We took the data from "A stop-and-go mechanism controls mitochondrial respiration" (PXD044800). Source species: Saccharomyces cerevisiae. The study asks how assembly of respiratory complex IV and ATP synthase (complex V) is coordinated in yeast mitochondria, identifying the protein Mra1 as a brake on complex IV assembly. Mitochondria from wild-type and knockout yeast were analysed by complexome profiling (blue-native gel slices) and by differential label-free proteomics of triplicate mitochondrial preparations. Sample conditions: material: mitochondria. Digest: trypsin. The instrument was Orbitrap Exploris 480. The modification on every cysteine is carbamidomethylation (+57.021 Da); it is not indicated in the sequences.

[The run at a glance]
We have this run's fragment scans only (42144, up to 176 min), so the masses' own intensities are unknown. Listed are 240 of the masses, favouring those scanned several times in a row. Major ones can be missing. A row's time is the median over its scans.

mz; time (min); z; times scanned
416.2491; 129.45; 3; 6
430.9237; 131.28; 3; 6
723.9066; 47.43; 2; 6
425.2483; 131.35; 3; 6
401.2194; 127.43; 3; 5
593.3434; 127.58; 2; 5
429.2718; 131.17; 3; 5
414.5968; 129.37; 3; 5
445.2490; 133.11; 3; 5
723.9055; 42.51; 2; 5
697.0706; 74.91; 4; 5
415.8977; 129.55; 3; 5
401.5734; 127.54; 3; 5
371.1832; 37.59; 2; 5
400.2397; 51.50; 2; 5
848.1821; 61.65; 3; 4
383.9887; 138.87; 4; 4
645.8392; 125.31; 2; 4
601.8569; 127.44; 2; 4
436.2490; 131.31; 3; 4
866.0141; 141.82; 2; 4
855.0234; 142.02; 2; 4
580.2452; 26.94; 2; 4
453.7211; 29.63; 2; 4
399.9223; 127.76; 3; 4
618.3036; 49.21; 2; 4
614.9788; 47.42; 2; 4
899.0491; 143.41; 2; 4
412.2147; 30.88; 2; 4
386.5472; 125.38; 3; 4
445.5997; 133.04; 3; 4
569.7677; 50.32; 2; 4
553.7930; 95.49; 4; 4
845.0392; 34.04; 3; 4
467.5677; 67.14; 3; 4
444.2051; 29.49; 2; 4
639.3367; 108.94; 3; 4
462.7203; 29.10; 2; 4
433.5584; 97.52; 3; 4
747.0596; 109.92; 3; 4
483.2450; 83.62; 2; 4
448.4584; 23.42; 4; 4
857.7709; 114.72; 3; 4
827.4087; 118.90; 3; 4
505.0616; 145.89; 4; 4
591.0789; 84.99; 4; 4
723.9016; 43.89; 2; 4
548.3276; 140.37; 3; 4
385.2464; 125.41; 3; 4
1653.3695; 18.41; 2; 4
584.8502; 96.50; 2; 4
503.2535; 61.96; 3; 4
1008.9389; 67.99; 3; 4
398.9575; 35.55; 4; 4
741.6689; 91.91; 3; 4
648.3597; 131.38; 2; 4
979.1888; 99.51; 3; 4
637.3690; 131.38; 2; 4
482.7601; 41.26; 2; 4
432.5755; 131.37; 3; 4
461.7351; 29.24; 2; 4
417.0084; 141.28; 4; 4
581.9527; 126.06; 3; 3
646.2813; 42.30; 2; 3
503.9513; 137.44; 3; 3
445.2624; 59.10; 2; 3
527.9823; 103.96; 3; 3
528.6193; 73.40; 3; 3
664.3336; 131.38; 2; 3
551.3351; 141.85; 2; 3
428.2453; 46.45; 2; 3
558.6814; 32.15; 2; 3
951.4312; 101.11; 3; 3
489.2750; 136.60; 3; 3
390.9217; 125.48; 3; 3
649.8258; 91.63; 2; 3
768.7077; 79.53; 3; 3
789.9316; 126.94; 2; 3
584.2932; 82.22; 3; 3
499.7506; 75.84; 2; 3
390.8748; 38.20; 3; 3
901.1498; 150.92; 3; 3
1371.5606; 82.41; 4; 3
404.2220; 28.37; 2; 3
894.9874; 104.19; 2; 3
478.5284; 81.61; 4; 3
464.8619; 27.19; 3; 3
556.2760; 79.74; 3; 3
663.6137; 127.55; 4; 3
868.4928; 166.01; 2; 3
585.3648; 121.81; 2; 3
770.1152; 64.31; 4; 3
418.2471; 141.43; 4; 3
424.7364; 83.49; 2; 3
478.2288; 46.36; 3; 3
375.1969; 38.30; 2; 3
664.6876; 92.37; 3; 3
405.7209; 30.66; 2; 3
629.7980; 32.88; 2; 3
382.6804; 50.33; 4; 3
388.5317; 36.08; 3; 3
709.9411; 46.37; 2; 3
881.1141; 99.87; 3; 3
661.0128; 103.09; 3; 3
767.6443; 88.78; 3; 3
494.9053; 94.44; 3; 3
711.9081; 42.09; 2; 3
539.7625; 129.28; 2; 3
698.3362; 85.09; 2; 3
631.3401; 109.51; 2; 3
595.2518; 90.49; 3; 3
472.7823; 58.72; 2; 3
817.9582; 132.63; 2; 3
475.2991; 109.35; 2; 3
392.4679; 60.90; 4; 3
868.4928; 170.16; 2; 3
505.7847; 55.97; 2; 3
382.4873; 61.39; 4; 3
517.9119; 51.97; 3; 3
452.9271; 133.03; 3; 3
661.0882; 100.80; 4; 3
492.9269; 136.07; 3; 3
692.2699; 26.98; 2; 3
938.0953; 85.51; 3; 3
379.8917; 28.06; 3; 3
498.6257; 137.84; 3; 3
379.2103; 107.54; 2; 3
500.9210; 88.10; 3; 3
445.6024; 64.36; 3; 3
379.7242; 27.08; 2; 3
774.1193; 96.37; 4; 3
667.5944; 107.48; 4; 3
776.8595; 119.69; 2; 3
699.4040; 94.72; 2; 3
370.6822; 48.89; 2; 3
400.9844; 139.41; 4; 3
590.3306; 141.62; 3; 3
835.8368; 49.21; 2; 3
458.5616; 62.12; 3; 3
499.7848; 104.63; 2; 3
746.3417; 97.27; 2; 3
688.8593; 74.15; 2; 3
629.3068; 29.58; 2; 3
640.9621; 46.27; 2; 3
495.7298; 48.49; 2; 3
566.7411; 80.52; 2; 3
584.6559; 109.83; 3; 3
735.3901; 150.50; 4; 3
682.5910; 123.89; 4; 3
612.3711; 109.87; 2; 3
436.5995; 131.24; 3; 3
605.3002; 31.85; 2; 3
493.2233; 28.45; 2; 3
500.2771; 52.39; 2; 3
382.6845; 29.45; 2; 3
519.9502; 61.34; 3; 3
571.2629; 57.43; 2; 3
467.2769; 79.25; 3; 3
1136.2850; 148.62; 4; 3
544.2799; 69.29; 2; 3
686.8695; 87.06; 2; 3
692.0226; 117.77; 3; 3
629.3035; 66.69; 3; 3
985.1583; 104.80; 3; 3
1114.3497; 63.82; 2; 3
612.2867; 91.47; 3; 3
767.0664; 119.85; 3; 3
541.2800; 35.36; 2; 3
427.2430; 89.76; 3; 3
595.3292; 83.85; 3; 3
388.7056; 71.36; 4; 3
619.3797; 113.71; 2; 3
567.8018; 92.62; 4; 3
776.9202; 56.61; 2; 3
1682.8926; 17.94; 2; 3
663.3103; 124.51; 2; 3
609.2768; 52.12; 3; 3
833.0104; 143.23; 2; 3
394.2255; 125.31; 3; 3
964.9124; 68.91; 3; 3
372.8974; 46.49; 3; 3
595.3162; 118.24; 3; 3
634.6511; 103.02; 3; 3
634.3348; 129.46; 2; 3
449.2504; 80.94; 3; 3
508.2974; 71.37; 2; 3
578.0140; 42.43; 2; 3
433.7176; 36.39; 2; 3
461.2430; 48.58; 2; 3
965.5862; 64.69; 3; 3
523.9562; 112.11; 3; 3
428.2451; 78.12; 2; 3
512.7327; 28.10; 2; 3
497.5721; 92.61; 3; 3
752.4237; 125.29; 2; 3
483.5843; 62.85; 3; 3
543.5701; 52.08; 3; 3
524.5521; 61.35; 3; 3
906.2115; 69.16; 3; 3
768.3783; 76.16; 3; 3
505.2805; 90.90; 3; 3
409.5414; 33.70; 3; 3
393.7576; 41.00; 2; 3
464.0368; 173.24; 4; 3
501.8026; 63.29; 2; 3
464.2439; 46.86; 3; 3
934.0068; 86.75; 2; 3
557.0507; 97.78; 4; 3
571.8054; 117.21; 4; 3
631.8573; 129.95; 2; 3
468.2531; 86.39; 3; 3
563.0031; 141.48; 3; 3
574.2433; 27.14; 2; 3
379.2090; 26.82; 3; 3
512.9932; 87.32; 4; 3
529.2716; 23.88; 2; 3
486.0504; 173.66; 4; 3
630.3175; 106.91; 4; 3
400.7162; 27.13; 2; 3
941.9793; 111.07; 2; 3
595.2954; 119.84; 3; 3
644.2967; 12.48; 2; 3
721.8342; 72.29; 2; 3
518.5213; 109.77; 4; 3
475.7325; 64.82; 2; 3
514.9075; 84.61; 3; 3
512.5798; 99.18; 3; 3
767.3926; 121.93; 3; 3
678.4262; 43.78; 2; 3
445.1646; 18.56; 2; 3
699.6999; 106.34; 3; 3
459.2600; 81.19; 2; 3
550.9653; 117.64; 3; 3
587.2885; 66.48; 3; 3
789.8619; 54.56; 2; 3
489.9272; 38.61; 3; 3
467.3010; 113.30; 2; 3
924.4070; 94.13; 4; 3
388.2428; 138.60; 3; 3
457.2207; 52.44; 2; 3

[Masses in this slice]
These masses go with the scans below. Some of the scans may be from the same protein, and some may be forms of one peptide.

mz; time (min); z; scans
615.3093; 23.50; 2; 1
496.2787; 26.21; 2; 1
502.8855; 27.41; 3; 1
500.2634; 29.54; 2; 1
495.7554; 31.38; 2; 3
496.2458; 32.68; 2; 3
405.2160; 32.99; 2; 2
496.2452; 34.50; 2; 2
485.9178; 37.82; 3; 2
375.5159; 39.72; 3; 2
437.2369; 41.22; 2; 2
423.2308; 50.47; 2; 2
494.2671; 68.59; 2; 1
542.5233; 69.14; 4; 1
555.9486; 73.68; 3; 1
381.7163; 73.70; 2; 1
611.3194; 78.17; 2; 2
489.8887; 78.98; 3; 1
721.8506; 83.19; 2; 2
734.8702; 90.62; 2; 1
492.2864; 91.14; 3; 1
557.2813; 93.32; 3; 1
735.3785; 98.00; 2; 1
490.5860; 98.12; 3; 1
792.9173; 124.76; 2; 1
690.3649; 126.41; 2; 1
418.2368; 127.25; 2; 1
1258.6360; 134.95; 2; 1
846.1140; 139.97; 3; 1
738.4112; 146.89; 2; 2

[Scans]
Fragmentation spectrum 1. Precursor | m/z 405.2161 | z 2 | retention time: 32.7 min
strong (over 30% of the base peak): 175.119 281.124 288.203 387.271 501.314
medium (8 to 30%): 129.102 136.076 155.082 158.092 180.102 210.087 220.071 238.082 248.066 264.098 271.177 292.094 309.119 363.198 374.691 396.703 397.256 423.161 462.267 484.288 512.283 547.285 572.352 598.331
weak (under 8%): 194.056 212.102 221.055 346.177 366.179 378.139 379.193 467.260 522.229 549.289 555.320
Peak annotations: {"y1-NH3+": 158.09, "y1+": 175.12, "b2-H2O+": 194.06, "internal PN": 212.10, "a3+": 281.12, "b3-NH3+": 292.09, "b3+": 309.12, "y3+": 387.27, "parent-NH3++": 396.70, "b4+": 423.16, "y4-NH3+": 484.29, "y4+": 501.31}
Candidate peptides: {"ND[Dehydrated]PNIVR": "70%"}
Source protein: Putative serine/threonine-protein kinase YPL150W (YPL150W, Q12152), if the peptide is right

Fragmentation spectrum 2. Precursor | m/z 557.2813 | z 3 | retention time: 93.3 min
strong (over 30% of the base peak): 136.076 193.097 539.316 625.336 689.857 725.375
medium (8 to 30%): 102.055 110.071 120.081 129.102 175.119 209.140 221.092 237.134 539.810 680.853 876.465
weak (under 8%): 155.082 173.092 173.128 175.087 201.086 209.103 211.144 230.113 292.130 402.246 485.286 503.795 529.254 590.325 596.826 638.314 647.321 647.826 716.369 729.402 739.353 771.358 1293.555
Peak annotations: {"immonium E": 102.06, "immonium F": 120.08, "immonium Y": 136.08, "internal AE-CO": 173.09, "y1+": 175.12, "a2+": 193.10, "internal AE": 201.09, "b2+": 221.09, "b3+": 292.13, "y5-H2O+": 485.29, "y9++": 503.80, "y10++": 539.32, "y6+": 590.33, "y11++": 596.83, "y12++": 625.34, "y13-H2O++": 680.85, "y13++": 689.86, "y14-H2O++": 716.37, "y14++": 725.38, "y7-NH3+": 729.40, "b15-H2O++": 739.35, "y8-NH3+": 876.47}
Candidate peptides: {"GYAEGDAIFRSSAGLR": "99%"}
Source protein: MICOS complex subunit MIC10 (MIC10, Q96VH5)

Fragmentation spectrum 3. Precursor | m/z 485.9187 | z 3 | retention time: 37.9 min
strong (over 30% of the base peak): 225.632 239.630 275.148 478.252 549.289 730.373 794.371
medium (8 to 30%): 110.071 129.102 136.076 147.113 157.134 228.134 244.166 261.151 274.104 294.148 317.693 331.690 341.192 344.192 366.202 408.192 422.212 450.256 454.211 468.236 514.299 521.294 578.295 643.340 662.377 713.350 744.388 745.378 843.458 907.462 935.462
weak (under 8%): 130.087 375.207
Peak annotations: {"immonium H": 110.07, "y1-H2O+": 129.10, "y1-NH3+": 130.09, "y1+": 147.11, "internal LN": 228.13, "b4++": 239.63, "internal SEG": 274.10, "b5++": 275.15, "y2+": 294.15, "b6++": 331.69, "b3+": 341.19, "y3-CH4SO+": 344.19, "b7-H2O++": 366.20, "b7++": 375.21, "y3+": 408.19, "a4+": 450.26, "b9++": 468.24, "b4+": 478.25, "y5-CH4SO+": 514.30, "a5+": 521.29, "b5+": 549.29, "y5+": 578.30, "y6-CH4SO+": 643.34, "b6+": 662.38, "y7-CH4SO+": 730.37, "y7+": 794.37, "y8-CH4SO+": 843.46, "y8+": 907.46, "b9+": 935.46}
Candidate peptides: {"RPSHAISEGLNM[Oxidation]K": "99%"}
Source protein: Protoheme IX farnesyltransferase, mitochondrial (COX10, P21592)

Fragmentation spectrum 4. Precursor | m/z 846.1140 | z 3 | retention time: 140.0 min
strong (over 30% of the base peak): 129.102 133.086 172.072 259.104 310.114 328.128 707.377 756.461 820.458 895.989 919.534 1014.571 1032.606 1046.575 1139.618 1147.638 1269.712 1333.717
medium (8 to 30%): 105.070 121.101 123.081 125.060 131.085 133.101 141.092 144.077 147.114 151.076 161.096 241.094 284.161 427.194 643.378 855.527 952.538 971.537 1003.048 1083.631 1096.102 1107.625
Peak annotations: {"y1-H2O+": 129.10, "a2+": 144.08, "y1+": 147.11, "b2+": 172.07, "b3-H2O+": 241.09, "b3+": 259.10, "b4-H2O+": 328.13, "b5-H2O+": 427.19, "y6-CH4SO+": 643.38, "y6+": 707.38, "y7-CH4SO+": 756.46, "y7+": 820.46, "y8-CH4SO+": 855.53, "y15++": 895.99, "y8+": 919.53, "y16++": 952.54, "y17++": 1003.05, "y18-CH4SO++": 1014.57, "y9+": 1032.61, "y18++": 1046.58, "y19++": 1096.10, "y20-CH4SO++": 1107.63, "y20++": 1139.62, "y10+": 1147.64, "y11-CH4SO+": 1269.71, "y11+": 1333.72}
Candidate peptides: {"NGSSVSTILDTKWDIVLSNM[Oxidation]LVK": "99%"}
Source protein: MICOS complex subunit MIC10 (MIC10, Q96VH5)

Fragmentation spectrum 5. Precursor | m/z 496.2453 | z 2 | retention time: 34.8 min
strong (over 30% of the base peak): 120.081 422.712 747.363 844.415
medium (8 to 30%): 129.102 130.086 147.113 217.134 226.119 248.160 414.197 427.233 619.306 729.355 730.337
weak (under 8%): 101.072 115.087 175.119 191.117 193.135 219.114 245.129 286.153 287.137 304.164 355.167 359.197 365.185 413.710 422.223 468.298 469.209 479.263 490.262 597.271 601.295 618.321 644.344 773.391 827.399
Peak annotations: {"immonium Q": 101.07, "immonium F": 120.08, "y1-H2O+": 129.10, "y1-NH3+": 130.09, "y1+": 147.11, "a2+": 217.13, "internal PQ": 226.12, "b2+": 245.13, "y2+": 248.16, "y7-H2O++": 413.71, "y7-NH3++": 414.20, "y7++": 422.71, "y4+": 490.26, "y5-H2O+": 601.30, "y5+": 619.31, "y6-H2O+": 729.36, "y6-NH3+": 730.34, "y6+": 747.36, "y7+": 844.42}
Candidate peptides: {"FPQQ[Deamidated]NQTK": "80%", "FPQ[Deamidated]QNQTK": "15%"}
The site of the modification is ambiguous.
Source protein: Cytochrome c oxidase subunit 12, mitochondrial (COX12, Q01519)

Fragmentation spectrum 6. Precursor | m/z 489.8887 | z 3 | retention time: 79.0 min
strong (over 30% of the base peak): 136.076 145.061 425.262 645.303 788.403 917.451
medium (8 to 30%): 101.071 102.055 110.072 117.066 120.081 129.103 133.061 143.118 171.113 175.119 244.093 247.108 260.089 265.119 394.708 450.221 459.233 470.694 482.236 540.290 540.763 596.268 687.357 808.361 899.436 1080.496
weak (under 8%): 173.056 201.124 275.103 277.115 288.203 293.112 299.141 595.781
Peak annotations: {"immonium Q": 101.07, "immonium E": 102.06, "immonium H": 110.07, "a2+": 117.07, "immonium F": 120.08, "immonium Y": 136.08, "b2+": 145.06, "internal GD": 173.06, "y1+": 175.12, "internal DQ": 244.09, "b3+": 260.09, "internal YE-CO": 265.12, "internal YE-H2O": 275.10, "y2+": 288.20, "internal YE": 293.11, "y6++": 394.71, "y3+": 425.26, "y7-H2O++": 450.22, "y7++": 459.23, "y4+": 540.29, "y8++": 540.76, "y9-H2O++": 595.78, "y9-NH3++": 596.27, "y5+": 687.36, "y6+": 788.40, "y7-H2O+": 899.44, "y7+": 917.45, "y8+": 1080.50}
Candidate peptides: {"SGDQYETFDHLR": "99%"}
Source protein: Protoporphyrinogen oxidase (HEM14, P40012)

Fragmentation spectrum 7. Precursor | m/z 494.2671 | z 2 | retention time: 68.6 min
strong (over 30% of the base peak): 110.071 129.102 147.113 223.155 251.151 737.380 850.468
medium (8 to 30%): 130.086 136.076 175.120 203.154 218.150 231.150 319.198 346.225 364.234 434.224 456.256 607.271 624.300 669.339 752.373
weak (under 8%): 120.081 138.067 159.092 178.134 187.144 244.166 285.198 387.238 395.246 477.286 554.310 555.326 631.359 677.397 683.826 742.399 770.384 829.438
Peak annotations: {"immonium H": 110.07, "y1-H2O+": 129.10, "y1-NH3+": 130.09, "y1+": 147.11, "immonium W": 159.09, "y2+": 218.15, "a2+": 223.16, "b2+": 251.15, "y3+": 319.20, "b3-H2O+": 346.23, "b3+": 364.23, "y4+": 434.22, "b4+": 554.31, "y5-NH3+": 607.27, "y5+": 624.30, "b5+": 669.34, "y6+": 737.38, "b6-H2O+": 752.37, "b6+": 770.38, "y7+": 850.47}
Candidate peptides: {"HLIW[Trp->Kynurenin]DTAK": "90%"}
Source protein: Succinate dehydrogenase [ubiquinone] cytochrome b subunit, mitochondrial (SDH3, P33421)

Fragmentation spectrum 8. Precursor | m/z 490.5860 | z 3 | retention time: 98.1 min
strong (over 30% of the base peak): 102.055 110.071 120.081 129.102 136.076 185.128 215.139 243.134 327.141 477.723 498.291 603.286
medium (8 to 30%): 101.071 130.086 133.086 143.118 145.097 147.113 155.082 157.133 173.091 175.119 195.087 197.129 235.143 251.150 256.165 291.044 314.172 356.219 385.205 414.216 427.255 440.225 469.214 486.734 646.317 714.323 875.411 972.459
Peak annotations: {"immonium Q": 101.07, "immonium E": 102.06, "immonium H": 110.07, "immonium Y": 136.08, "internal PG": 155.08, "internal LA-CO": 157.13, "internal LA": 185.13, "internal HG": 195.09, "a2+": 215.14, "b2+": 243.13, "internal LH": 251.15, "internal LAA": 256.17, "internal ELA": 314.17, "y3+": 327.14, "b3+": 356.22, "internal YLH": 414.22, "b4+": 427.26, "y4+": 440.23, "y9-H2O++": 477.72, "y9++": 486.73, "b5+": 498.29, "y5+": 603.29, "internal PGSQYL": 646.32, "y6-NH3+": 714.32, "y8+": 875.41, "y9+": 972.46}
Candidate peptides: {"LELAAPGSQYLHGN": "99%"}
Source protein: Cytochrome c oxidase subunit 1 (COX1, P00401) (or a close relative)

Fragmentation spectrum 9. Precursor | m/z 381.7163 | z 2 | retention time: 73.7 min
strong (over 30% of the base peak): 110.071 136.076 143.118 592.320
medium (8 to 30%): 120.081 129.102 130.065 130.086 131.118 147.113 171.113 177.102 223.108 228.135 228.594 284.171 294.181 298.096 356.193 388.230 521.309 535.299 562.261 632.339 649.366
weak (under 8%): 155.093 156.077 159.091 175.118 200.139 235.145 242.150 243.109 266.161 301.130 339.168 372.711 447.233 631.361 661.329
Peak annotations: {"immonium F": 120.08, "a2+": 143.12, "b2+": 171.11, "y1+": 175.12, "a3+": 200.14, "b3+": 228.14, "parent-H2O++": 372.71, "y4+": 388.23, "y5+": 535.30, "y6+": 592.32}
Candidate peptides: {"GIGFGVGR": "95%"}
Source protein: MICOS complex subunit MIC10 (MIC10, Q96VH5)

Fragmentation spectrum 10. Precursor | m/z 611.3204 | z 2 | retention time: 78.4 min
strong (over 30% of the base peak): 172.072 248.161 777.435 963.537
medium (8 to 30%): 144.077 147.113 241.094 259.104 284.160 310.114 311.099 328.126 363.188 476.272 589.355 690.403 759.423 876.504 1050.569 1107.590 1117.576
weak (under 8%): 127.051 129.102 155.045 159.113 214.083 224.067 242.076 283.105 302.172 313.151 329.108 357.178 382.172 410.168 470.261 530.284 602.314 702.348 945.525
Relative to scan 4, the neutral mass is about 1314.69 Da lighter. Shared peaks include that scan's b2+, b3+ and y1+.
Peak annotations: {"y1-H2O+": 129.10, "a2+": 144.08, "y1+": 147.11, "b2-NH3+": 155.05, "b2+": 172.07, "b3-H2O+": 241.09, "b3-NH3+": 242.08, "y2+": 248.16, "b3+": 259.10, "internal STI-H2O": 284.16, "internal STI": 302.17, "b4-H2O+": 328.13, "b4-NH3+": 329.11, "y3+": 363.19, "y4+": 476.27, "y5+": 589.36, "parent-H2O++": 602.31, "y6+": 690.40, "y7-H2O+": 759.42, "y7+": 777.44, "y8+": 876.50, "y9-H2O+": 945.53, "y9+": 963.54, "y10+": 1050.57, "y11+": 1107.59}
Candidate peptides: {"NGSSVSTILDTK": "99%"}
Source protein: MICOS complex subunit MIC10 (MIC10, Q96VH5)

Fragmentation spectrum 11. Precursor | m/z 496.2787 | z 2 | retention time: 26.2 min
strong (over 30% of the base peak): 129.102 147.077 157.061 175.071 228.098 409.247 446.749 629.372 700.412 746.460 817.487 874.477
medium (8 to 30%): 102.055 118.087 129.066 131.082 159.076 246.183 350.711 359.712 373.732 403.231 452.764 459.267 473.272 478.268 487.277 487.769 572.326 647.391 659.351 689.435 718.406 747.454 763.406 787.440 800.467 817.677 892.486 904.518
Peak annotations: {"y1+": 118.09, "internal AG": 129.07, "internal SA-CO": 131.08, "a2+": 147.08, "b2-H2O+": 157.06, "internal SA": 159.08, "b2+": 175.07, "b3-H2O+": 228.10, "y2+": 246.18, "y7++": 373.73, "y8++": 409.25, "y9++": 452.76, "internal RSSK": 459.27, "parent-H2O++": 487.28, "parent-NH3++": 487.77, "b6+": 572.33, "b7+": 659.35, "y6+": 689.44, "y7+": 746.46, "y8-NH3+": 800.47, "y8+": 817.49, "b9+": 874.48, "y9+": 904.52}
Candidate peptides: {"SSAGLRSSKV": "99%"}
Source protein: MICOS complex subunit MIC10 (MIC10, Q96VH5)

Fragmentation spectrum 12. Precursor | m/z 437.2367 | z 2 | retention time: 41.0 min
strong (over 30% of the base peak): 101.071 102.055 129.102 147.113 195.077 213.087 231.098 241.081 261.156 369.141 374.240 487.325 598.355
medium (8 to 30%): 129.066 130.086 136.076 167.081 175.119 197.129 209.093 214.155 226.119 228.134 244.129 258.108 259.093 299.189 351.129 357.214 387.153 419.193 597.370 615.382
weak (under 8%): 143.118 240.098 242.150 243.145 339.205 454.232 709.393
Peak annotations: {"immonium Q": 101.07, "a1+": 102.06, "y1-H2O+": 129.10, "y1-NH3+": 130.09, "y1+": 147.11, "internal QI-CO": 214.16, "internal LN": 228.13, "a2+": 231.10, "internal EQ-H2O": 240.10, "b2-H2O+": 241.08, "internal QI": 242.15, "y2-H2O+": 243.15, "y2-NH3+": 244.13, "internal EQ": 258.11, "b2+": 259.09, "y2+": 261.16, "y3-NH3+": 357.21, "b3-H2O+": 369.14, "y3+": 374.24, "b3+": 387.15, "y4+": 487.33, "y5-NH3+": 598.36, "y5+": 615.38}
Candidate peptides: {"EEQILNK": "99%"}
Source protein: Succinate dehydrogenase [ubiquinone] cytochrome b subunit, mitochondrial (SDH3, P33421)

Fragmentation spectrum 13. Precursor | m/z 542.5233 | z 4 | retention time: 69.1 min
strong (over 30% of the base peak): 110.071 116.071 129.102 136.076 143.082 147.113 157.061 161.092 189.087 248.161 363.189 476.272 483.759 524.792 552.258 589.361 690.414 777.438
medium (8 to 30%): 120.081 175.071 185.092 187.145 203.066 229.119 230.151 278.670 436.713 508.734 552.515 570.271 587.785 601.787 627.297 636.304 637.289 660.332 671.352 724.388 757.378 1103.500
Compared with scan 10, the neutral mass is about 945.44 Da heavier. The peaks in common include that scan's y1+, y2+, y3+, y4+, y5+ and y7+.
Peak annotations: {"y2-NH3++": 116.07, "y1-H2O+": 129.10, "y1+": 147.11, "internal SS-H2O": 157.06, "a2+": 161.09, "internal SS": 175.07, "internal PS": 185.09, "b2+": 189.09, "internal DS": 203.07, "internal LD": 229.12, "y2-H2O+": 230.15, "y2+": 248.16, "y3+": 363.19, "y4+": 476.27, "y5+": 589.36, "b13-H2O++": 637.29, "y19+++": 660.33, "y7+": 777.44}
Candidate peptides: {"STPSKDSNKN[Deamidated]GSSVSTILDTK": "75%", "STPSKDSN[Deamidated]KNGSSVSTILDTK": "15%"}
Source protein: MICOS complex subunit MIC10 (MIC10, Q96VH5)

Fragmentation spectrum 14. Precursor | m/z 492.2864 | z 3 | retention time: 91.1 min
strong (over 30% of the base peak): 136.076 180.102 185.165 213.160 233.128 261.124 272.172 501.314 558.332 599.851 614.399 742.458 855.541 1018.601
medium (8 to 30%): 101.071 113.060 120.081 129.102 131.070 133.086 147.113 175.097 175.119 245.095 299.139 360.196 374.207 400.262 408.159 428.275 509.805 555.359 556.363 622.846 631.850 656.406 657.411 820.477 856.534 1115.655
Peak annotations: {"immonium Q": 101.07, "immonium Y": 136.08, "y1+": 175.12, "a2+": 185.17, "b2+": 213.16, "internal M[Oxidation]P": 245.10, "internal IM[Oxidation]": 261.12, "y2+": 272.17, "b3+": 360.20, "internal PYL": 374.21, "y3+": 400.26, "internal M[Oxidation]PY": 408.16, "y7++": 428.28, "y4+": 501.31, "y8++": 509.81, "y9++": 558.33, "y10-CH4SO++": 599.85, "y5+": 614.40, "y10-H2O++": 622.85, "y10++": 631.85, "y6+": 742.46, "y7+": 855.54, "y8+": 1018.60, "y9+": 1115.66}
Candidate peptides: {"VIM[Oxidation]PYLQLTKPR": "99%"}
Source protein: Protoheme IX farnesyltransferase, mitochondrial (COX10, P21592)

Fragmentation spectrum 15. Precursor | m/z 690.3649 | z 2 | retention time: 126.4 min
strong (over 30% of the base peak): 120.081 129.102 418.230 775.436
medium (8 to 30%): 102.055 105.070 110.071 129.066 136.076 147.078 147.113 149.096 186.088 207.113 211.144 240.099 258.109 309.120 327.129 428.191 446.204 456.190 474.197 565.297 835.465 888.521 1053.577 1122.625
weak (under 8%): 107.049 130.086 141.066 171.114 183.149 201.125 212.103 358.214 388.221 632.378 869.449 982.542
Peak annotations: {"a1+": 102.06, "immonium F": 120.08, "y1-H2O+": 129.10, "y1-NH3+": 130.09, "y1+": 147.11, "internal LP-CO": 183.15, "internal LP": 211.14, "b2-H2O+": 240.10, "b2+": 258.11, "b3-H2O+": 327.13, "internal FLP": 358.21, "y7++": 388.22, "y4+": 418.23, "b4-H2O+": 474.20, "y5+": 565.30, "y7+": 775.44, "y8+": 888.52, "y10+": 1122.63}
Candidate peptides: {"EQSFLPLFPSSK": "99%"}
Source protein: Altered inheritance of mitochondria protein 39, mitochondrial (AIM39, Q08223)

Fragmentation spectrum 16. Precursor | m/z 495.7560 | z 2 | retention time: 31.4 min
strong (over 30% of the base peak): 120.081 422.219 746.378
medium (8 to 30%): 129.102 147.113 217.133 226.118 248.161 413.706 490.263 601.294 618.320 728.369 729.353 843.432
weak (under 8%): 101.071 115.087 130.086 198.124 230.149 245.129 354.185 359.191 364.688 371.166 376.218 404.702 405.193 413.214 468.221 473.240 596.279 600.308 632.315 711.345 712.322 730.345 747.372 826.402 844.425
Peak annotations: {"immonium Q": 101.07, "immonium F": 120.08, "y1-H2O+": 129.10, "y1-NH3+": 130.09, "y1+": 147.11, "internal PQ-CO": 198.12, "a2+": 217.13, "internal PQ": 226.12, "y2-H2O+": 230.15, "b2+": 245.13, "y2+": 248.16, "y3-NH3+": 359.19, "y6-H2O++": 364.69, "internal QQN": 371.17, "y3+": 376.22, "y7-H2O++": 413.21, "y7-NH3++": 413.71, "y7++": 422.22, "internal PQQN": 468.22, "y4-NH3+": 473.24, "y4+": 490.26, "internal PQQNQ": 596.28, "y5-H2O+": 600.31, "y5-NH3+": 601.29, "y5+": 618.32, "y6-H2O+": 728.37, "y6-NH3+": 729.35, "y6+": 746.38, "y7-NH3+": 826.40, "y7+": 843.43}
Candidate peptides: {"FPQQNQTK": "99%"}
Source protein: Cytochrome c oxidase subunit 12, mitochondrial (COX12, Q01519)

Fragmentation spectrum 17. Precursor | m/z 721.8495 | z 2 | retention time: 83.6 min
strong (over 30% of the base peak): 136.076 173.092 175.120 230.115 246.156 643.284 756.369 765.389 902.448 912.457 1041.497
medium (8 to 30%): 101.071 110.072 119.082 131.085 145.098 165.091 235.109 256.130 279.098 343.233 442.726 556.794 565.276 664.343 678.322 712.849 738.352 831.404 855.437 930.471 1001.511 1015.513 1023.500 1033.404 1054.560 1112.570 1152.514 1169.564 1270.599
Peak annotations: {"immonium H": 110.07, "y1+": 175.12, "y2+": 246.16, "y8-H2O++": 442.73, "y10++": 556.79, "y5+": 565.28, "y6+": 664.34, "b6+": 678.32, "parent-H2O++": 712.85, "y7+": 765.39, "y8+": 902.45, "y9+": 1015.51, "y10+": 1112.57}
Candidate peptides: {"ENSPLHTVGFDAR": "90%"}
Source protein: Cytochrome c oxidase subunit 12, mitochondrial (COX12, Q01519)

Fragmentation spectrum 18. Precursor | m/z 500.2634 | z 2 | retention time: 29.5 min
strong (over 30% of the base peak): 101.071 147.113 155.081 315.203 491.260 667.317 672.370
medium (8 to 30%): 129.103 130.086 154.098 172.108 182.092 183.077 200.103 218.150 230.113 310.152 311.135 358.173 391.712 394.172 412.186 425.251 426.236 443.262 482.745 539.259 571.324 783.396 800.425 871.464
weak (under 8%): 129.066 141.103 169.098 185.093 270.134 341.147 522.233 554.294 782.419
Peak annotations: {"a1+": 101.07, "y1-H2O+": 129.10, "y1-NH3+": 130.09, "internal PA-CO": 141.10, "y1+": 147.11, "internal PA": 169.10, "a2+": 172.11, "b2-H2O+": 182.09, "b2-NH3+": 183.08, "b2+": 200.10, "y2+": 218.15, "internal QT": 230.11, "b3-H2O+": 310.15, "b3-NH3+": 311.14, "y3+": 315.20, "internal QTQ": 358.17, "y7-H2O++": 391.71, "b4-NH3+": 412.19, "y4-H2O+": 425.25, "y4-NH3+": 426.24, "y4+": 443.26, "parent-H2O++": 491.26, "b5-H2O+": 539.26, "y5-NH3+": 554.29, "y5+": 571.32, "b6-H2O+": 667.32, "y6+": 672.37, "y7-H2O+": 782.42, "y7-NH3+": 783.40, "y7+": 800.43, "y8+": 871.46}
Candidate peptides: {"QAQTQQPAK": "99%"}
Source protein: MICOS complex subunit MIC10 (MIC10, Q96VH5)

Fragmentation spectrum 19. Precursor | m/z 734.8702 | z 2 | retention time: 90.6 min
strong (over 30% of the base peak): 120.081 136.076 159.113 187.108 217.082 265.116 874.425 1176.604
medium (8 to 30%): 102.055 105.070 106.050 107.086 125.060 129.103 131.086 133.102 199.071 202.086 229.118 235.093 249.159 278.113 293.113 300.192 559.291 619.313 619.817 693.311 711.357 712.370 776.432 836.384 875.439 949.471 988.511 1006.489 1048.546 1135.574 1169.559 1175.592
Peak annotations: {"immonium E": 102.06, "y1+": 106.05, "immonium F": 120.08, "immonium Y": 136.08, "a2+": 159.11, "b2+": 187.11, "y2-H2O+": 217.08, "internal VE": 229.12, "y2+": 235.09, "internal YN": 278.11, "b3+": 300.19, "b5-H2O+": 559.29, "y6+": 693.31, "b7+": 776.43, "y8-H2O+": 874.43, "b9+": 988.51, "y9+": 1006.49, "b10+": 1135.57, "y10+": 1169.56}
Candidate peptides: {"SVIYNKAPDFVES": "99%"}
Source protein: Cytochrome c oxidase subunit 1 (COX1, P00401)

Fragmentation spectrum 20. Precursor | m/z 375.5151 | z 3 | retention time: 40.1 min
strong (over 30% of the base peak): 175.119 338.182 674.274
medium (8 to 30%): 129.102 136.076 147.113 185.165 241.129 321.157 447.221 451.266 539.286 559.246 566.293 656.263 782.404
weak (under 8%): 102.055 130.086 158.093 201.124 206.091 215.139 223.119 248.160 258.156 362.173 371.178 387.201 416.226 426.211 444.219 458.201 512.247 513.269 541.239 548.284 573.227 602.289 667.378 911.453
Peak annotations: no ion series assigned
Candidate peptides: unknown

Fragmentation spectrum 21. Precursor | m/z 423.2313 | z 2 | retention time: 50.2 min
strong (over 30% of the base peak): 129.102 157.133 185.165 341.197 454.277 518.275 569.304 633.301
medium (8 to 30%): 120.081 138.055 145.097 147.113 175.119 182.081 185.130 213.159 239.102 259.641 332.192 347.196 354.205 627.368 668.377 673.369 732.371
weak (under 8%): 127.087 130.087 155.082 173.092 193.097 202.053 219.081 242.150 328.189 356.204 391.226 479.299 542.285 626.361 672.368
Peak annotations: {"y1+": 175.12, "a2+": 185.17, "b2+": 213.16, "y4++": 259.64, "b3+": 328.19, "y4-CH4SO+": 454.28, "y4+": 518.28, "y5-CH4SO+": 569.30, "y5+": 633.30, "y6-CH4SO+": 668.38, "y6+": 732.37}
Candidate peptides: {"LVDPM[Oxidation]VR": "98%"}
Source protein: Protoheme IX farnesyltransferase, mitochondrial (COX10, P21592)

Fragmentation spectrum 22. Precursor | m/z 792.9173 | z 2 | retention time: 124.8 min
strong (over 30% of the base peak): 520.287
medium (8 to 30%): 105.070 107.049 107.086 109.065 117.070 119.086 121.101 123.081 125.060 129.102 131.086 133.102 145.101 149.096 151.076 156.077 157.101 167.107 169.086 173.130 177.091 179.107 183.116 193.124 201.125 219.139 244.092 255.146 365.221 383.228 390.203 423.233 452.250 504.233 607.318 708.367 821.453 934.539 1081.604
Peak annotations: {"y1+": 156.08, "internal SI-CO": 173.13, "internal SI": 201.13, "b3-H2O+": 244.09, "y2+": 255.15, "internal PPAV": 365.22, "internal IEF": 390.20, "y4+": 423.23, "b5+": 504.23, "y5+": 520.29, "y6+": 607.32, "y7+": 708.37, "y8+": 821.45, "y9+": 934.54, "y10+": 1081.60}
Candidate peptides: {"SSSIEFLLTSPPAVH": "99%"}
Source protein: Cytochrome c oxidase subunit 1 (COX1, P00401)

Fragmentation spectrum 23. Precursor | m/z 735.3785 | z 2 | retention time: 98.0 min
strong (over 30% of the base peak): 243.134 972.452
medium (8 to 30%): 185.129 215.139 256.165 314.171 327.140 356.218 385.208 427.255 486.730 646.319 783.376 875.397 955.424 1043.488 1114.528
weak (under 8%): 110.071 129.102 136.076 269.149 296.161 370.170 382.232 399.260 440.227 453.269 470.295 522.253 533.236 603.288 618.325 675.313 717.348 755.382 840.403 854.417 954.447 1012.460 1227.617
The same neutral mass as scan 8, at another charge and at about the same time. Shared peaks include that scan's b3+, b4+, y3+, y4+, y5+, y8+, y9+ and y9++.
Peak annotations: {"immonium H": 110.07, "immonium Y": 136.08, "internal LA": 185.13, "a2+": 215.14, "b2+": 243.13, "internal LAA": 256.17, "internal ELA-H2O": 296.16, "internal ELA": 314.17, "y3+": 327.14, "b3+": 356.22, "internal PGSQ": 370.17, "internal ELAA": 385.21, "a4+": 399.26, "b4+": 427.26, "y4+": 440.23, "y9++": 486.73, "y10++": 522.25, "internal PGSQY": 533.24, "y5+": 603.29, "internal PGSQYL": 646.32, "y8+": 875.40, "y9-H2O+": 954.45, "y9-NH3+": 955.42, "y9+": 972.45, "y10+": 1043.49, "y11+": 1114.53, "y12+": 1227.62}
Candidate peptides: {"LELAAPGSQYLHGN": "90%"}
Source protein: Cytochrome c oxidase subunit 1 (COX1, P00401) (or a close relative)

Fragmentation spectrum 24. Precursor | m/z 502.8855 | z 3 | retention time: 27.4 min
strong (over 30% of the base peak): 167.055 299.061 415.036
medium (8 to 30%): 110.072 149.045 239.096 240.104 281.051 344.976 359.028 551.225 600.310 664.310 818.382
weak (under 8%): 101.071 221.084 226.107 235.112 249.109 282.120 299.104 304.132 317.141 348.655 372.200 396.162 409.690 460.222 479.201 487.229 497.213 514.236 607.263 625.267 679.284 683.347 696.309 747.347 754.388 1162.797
Peak annotations: {"immonium Q": 101.07, "immonium H": 110.07, "b5-H2O++": 240.10, "b5++": 249.11, "b3+": 282.12, "b6-H2O++": 304.13, "b7++": 348.66, "y3-CH4SO+": 372.20, "b4+": 396.16, "internal QAM[Oxidation]I": 460.22, "b5-H2O+": 479.20, "y4-CH4SO+": 487.23, "b5+": 497.21, "y4+": 551.23, "y5-CH4SO+": 600.31, "b6-H2O+": 607.26, "b6+": 625.27, "y5+": 664.31, "b7-NH3+": 679.28, "b7+": 696.31, "y6-CH4SO+": 747.35, "y7-CH4SO+": 818.38}
Candidate peptides: {"HGSNTQAM[Oxidation]IDNM[Oxidation]R": "99%"}
Source protein: Protoporphyrinogen oxidase (HEM14, P40012)

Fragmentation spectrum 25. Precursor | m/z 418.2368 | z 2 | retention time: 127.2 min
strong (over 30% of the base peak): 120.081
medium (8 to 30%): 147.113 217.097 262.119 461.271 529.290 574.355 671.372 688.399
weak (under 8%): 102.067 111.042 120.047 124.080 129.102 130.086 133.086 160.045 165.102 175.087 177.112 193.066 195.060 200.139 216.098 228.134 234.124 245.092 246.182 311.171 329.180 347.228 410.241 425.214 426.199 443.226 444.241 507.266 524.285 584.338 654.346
Peak annotations: {"immonium F": 120.08, "y1-H2O+": 129.10, "y1-NH3+": 130.09, "y1+": 147.11, "internal NL-CO": 200.14, "internal NT": 216.10, "internal NL": 228.13, "a2+": 234.12, "b2-NH3+": 245.09, "y2+": 246.18, "b2+": 262.12, "internal LNT-H2O": 311.17, "internal LNT": 329.18, "y3+": 347.23, "internal NLNT": 443.23, "y4-NH3+": 444.24, "y4+": 461.27, "y5+": 574.36, "y6-NH3+": 671.37, "y6+": 688.40}
Candidate peptides: {"FNLNTVK": "99%"}
Source protein: Cytochrome c oxidase subunit 1 (COX1, P00401)

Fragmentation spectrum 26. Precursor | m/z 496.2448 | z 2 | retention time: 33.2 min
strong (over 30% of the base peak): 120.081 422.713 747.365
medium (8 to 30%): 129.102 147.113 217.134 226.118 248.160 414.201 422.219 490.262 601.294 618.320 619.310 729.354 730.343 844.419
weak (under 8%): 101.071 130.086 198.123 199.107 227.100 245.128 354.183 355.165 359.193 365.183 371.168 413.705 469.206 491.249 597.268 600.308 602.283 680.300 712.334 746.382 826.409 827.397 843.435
Peak annotations: {"immonium Q": 101.07, "immonium F": 120.08, "y1-H2O+": 129.10, "y1-NH3+": 130.09, "y1+": 147.11, "a2+": 217.13, "b2+": 245.13, "y2+": 248.16, "y3-NH3+": 359.19, "y6-H2O++": 365.18, "internal QNQ": 371.17, "y7-H2O++": 413.71, "y7-NH3++": 414.20, "y7++": 422.71, "internal PQ[Deamidated]QN": 469.21, "y4+": 490.26, "y5-H2O+": 600.31, "y5-NH3+": 601.29, "y5+": 618.32, "y6-H2O+": 729.35, "y6-NH3+": 730.34, "y6+": 747.37, "y7-H2O+": 826.41, "y7-NH3+": 827.40, "y7+": 844.42}
Candidate peptides: {"FPQ[Deamidated]QNQTK": "35%", "FPQQN[Deamidated]QTK": "25%", "FPQQNQ[Deamidated]TK": "25%", "FPQQ[Deamidated]NQTK": "10%"}
The site of the modification is ambiguous.
Source protein: Cytochrome c oxidase subunit 12, mitochondrial (COX12, Q01519)

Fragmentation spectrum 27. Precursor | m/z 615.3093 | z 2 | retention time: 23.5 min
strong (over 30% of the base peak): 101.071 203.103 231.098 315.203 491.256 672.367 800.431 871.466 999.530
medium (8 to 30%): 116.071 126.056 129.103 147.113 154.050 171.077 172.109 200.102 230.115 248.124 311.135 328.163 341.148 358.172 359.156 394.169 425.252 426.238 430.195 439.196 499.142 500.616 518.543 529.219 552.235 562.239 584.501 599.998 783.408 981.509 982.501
Compared with scan 18, this peptide measures about 230.09 Da heavier. The peaks in common include scan 18's y1+, y3+, y6+, y7+ and y8+. Shifted by that mass: scan 18's b2+ to 430.20 (b4+ here).
Peak annotations: {"immonium Q": 101.07, "y1-H2O+": 129.10, "y1+": 147.11, "internal QA-CO": 172.11, "internal QA": 200.10, "a2+": 203.10, "internal QT": 230.12, "b2+": 231.10, "y3+": 315.20, "internal QAQ": 328.16, "b3-H2O+": 341.15, "internal QTQ": 358.17, "b3+": 359.16, "y4-H2O+": 425.25, "y4-NH3+": 426.24, "b4+": 430.20, "y9-H2O++": 491.26, "y6+": 672.37, "y7-NH3+": 783.41, "y7+": 800.43, "y8+": 871.47, "y9-H2O+": 981.51, "y9-NH3+": 982.50, "y9+": 999.53}
Candidate peptides: {"SE[Methyl]QAQTQQPAK": "90%"}
Source protein: MICOS complex subunit MIC10 (MIC10, Q96VH5)

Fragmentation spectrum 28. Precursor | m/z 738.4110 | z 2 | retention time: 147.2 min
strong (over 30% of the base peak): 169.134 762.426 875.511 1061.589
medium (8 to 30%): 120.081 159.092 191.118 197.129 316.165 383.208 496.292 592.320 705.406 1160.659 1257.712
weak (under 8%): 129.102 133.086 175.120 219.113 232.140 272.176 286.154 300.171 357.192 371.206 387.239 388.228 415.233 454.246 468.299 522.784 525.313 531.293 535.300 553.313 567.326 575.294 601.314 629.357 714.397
Relative to scan 9, the neutral mass is about 713.39 Da heavier. Shared peaks include that scan's y1+, y4+, y5+ and y6+.
Peak annotations: {"immonium F": 120.08, "immonium W": 159.09, "internal PV-CO": 169.13, "y1+": 175.12, "a2+": 191.12, "internal PV": 197.13, "b2+": 219.11, "y2+": 232.14, "internal WL-CO": 272.18, "internal VW": 286.15, "internal WL": 300.17, "b3+": 316.17, "internal WLG": 357.19, "y4-NH3+": 371.21, "internal PVW": 383.21, "a4+": 387.24, "y4+": 388.23, "b4+": 415.23, "internal PVWL": 496.29, "y10-NH3++": 522.78, "y10++": 531.29, "y5+": 535.30, "internal PVWLG": 553.31, "y6-NH3+": 575.29, "y6+": 592.32, "b5+": 601.31, "y12++": 629.36, "y7+": 705.41, "b6+": 714.40, "y8+": 762.43, "y9+": 875.51, "y10+": 1061.59, "y11+": 1160.66, "y12+": 1257.71}
Candidate peptides: {"AFPVWLGIGFGVGR": "99%"}
Source protein: MICOS complex subunit MIC10 (MIC10, Q96VH5)

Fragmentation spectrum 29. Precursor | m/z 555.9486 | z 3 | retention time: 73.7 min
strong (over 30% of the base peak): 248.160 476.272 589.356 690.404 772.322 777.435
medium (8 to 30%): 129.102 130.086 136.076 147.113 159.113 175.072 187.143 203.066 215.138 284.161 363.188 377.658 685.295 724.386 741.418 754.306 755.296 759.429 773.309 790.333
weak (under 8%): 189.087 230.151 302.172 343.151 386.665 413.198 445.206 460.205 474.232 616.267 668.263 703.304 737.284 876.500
Against scan 10, the neutral mass is about 444.20 Da heavier. Recurring here: that scan's y1+, y2+, y3+, y4+, y5+, y6+, y7+ and y8+. Moved by the same mass: scan 10's b2+ to 616.27 (b6+ here), b3+ to 703.30 (b7+ here).
Peak annotations: {"y1-H2O+": 129.10, "y1-NH3+": 130.09, "y1+": 147.11, "a2+": 175.07, "internal TI-CO": 187.14, "internal ST": 189.09, "b2+": 203.07, "internal TI": 215.14, "y2-H2O+": 230.15, "y2+": 248.16, "internal STI-H2O": 284.16, "internal STI": 302.17, "b7-H2O++": 343.15, "y3+": 363.19, "b8-H2O++": 386.67, "b4+": 445.21, "y4+": 476.27, "y5+": 589.36, "b6+": 616.27, "b7-H2O+": 685.30, "y6+": 690.40, "b7+": 703.30, "y7-H2O+": 759.43, "b8-H2O+": 772.32, "b8-NH3+": 773.31, "y7+": 777.44, "b8+": 790.33, "y8+": 876.50}
Candidate peptides: {"DSNKNGSSVSTILDTK": "99%"}
Source protein: MICOS complex subunit MIC10 (MIC10, Q96VH5)

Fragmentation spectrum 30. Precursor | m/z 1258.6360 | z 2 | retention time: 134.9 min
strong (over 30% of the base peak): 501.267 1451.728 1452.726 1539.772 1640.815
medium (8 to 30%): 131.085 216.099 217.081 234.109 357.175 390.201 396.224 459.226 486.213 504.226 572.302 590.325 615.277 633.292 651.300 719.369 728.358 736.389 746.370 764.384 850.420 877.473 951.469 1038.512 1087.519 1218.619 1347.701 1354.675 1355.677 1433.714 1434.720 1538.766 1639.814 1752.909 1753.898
Relative to scan 22, the neutral mass is about 931.44 Da heavier. Recurring here: scan 22's b5+. Moved by the same mass: that scan's y1+ to 1087.52 (y10+ here), y4+ to 1354.68 (y13+ here), y5+ to 1451.73 (y14+ here), y6+ to 1538.77 (y15+ here), y7+ to 1639.81 (y16+ here).
Peak annotations: {"y2-H2O+": 216.10, "y2-NH3+": 217.08, "y2+": 234.11, "b4-H2O+": 357.18, "internal IEF": 390.20, "internal PAVQ": 396.22, "internal HSFN": 486.21, "y5+": 501.27, "b5+": 504.23, "b6-H2O+": 633.29, "b6+": 651.30, "a7+": 736.39, "b7-H2O+": 746.37, "b7+": 764.38, "b8+": 877.47, "y10+": 1087.52, "y13+": 1354.68, "y13+ 13C": 1355.68, "y14-H2O+": 1433.71, "y14-NH3+": 1434.72, "y14+": 1451.73, "y14+ 13C": 1452.73, "y15+": 1538.77, "y15+ 13C": 1539.77, "y16+": 1639.81, "y16+ 13C": 1640.82, "y17+": 1752.91, "y17+ 13C": 1753.90}
Candidate peptides: {"SSSIEFLLTSPPAVHSFNTPAVQS": "90%"}
Source protein: Cytochrome c oxidase subunit 1 (COX1, P00401)

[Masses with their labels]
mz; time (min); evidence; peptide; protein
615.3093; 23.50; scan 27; SE[Methyl]QAQTQQPAK; MIC10
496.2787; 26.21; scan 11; SSAGLRSSKV; MIC10
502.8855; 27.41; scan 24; HGSNTQAM[Oxidation]IDNM[Oxidation]R; HEM14
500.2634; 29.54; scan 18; QAQTQQPAK; MIC10
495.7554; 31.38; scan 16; FPQQNQTK; COX12
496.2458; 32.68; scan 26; FPQ[Deamidated]QNQTK (site uncertain); COX12
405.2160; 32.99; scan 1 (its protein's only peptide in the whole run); ND[Dehydrated]PNIVR (uncertain); YPL150W, if the peptide is right (rests on one peptide)
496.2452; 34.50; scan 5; FPQQ[Deamidated]NQTK (site uncertain); COX12
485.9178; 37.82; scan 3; RPSHAISEGLNM[Oxidation]K; COX10
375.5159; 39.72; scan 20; no label; -
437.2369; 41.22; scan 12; EEQILNK; SDH3
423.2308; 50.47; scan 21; LVDPM[Oxidation]VR; COX10
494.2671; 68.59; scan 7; HLIW[Trp->Kynurenin]DTAK; SDH3
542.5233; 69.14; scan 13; STPSKDSNKN[Deamidated]GSSVSTILDTK (uncertain); MIC10
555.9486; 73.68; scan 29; DSNKNGSSVSTILDTK; MIC10
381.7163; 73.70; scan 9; GIGFGVGR; MIC10
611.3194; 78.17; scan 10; NGSSVSTILDTK; MIC10
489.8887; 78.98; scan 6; SGDQYETFDHLR; HEM14
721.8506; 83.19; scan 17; ENSPLHTVGFDAR; COX12
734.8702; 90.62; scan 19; SVIYNKAPDFVES; COX1
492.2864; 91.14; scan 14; VIM[Oxidation]PYLQLTKPR; COX10
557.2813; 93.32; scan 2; GYAEGDAIFRSSAGLR; MIC10
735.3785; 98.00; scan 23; LELAAPGSQYLHGN; COX1 (or a close relative)
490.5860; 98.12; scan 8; LELAAPGSQYLHGN; COX1 (or a close relative)
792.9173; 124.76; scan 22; SSSIEFLLTSPPAVH; COX1
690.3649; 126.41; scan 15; EQSFLPLFPSSK; AIM39
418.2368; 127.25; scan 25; FNLNTVK; COX1
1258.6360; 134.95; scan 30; SSSIEFLLTSPPAVHSFNTPAVQS; COX1
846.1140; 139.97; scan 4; NGSSVSTILDTKWDIVLSNM[Oxidation]LVK; MIC10
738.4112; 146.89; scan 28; AFPVWLGIGFGVGR; MIC10

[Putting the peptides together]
- Scans 2, 4, 9, 10, 11, 13, 18, 27, 28 and 29: 10 peptides of MICOS complex subunit MIC10 (MIC10, Q96VH5). These scans cover residues 2-44 and 64-97 of its 97 residues.
- Scans 3, 14 and 21: 3 peptides of Protoheme IX farnesyltransferase, mitochondrial (COX10, P21592). These scans cover residues 117-123, 127-139 and 145-156 of its 462 residues.
- Scans 5, 16, 17 and 26: 2 peptides of Cytochrome c oxidase subunit 12, mitochondrial (COX12, Q01519). These scans cover residues 5-25 of its 83 residues.
- Scans 6 and 24: 2 peptides of Protoporphyrinogen oxidase (HEM14, P40012). These scans cover residues 211-223 and 319-330 of its 539 residues.
- Scans 7 and 12: 2 peptides of Succinate dehydrogenase [ubiquinone] cytochrome b subunit, mitochondrial (SDH3, P33421). These scans cover residues 64-70 and 163-170 of its 198 residues.
- Scans 8, 19, 22, 23, 25 and 30: 5 peptides of Cytochrome c oxidase subunit 1 (COX1, P00401). These scans cover residues 38-51, 488-500 and 504-534 of its 534 residues. 1 of the peptides could also come from a close relative.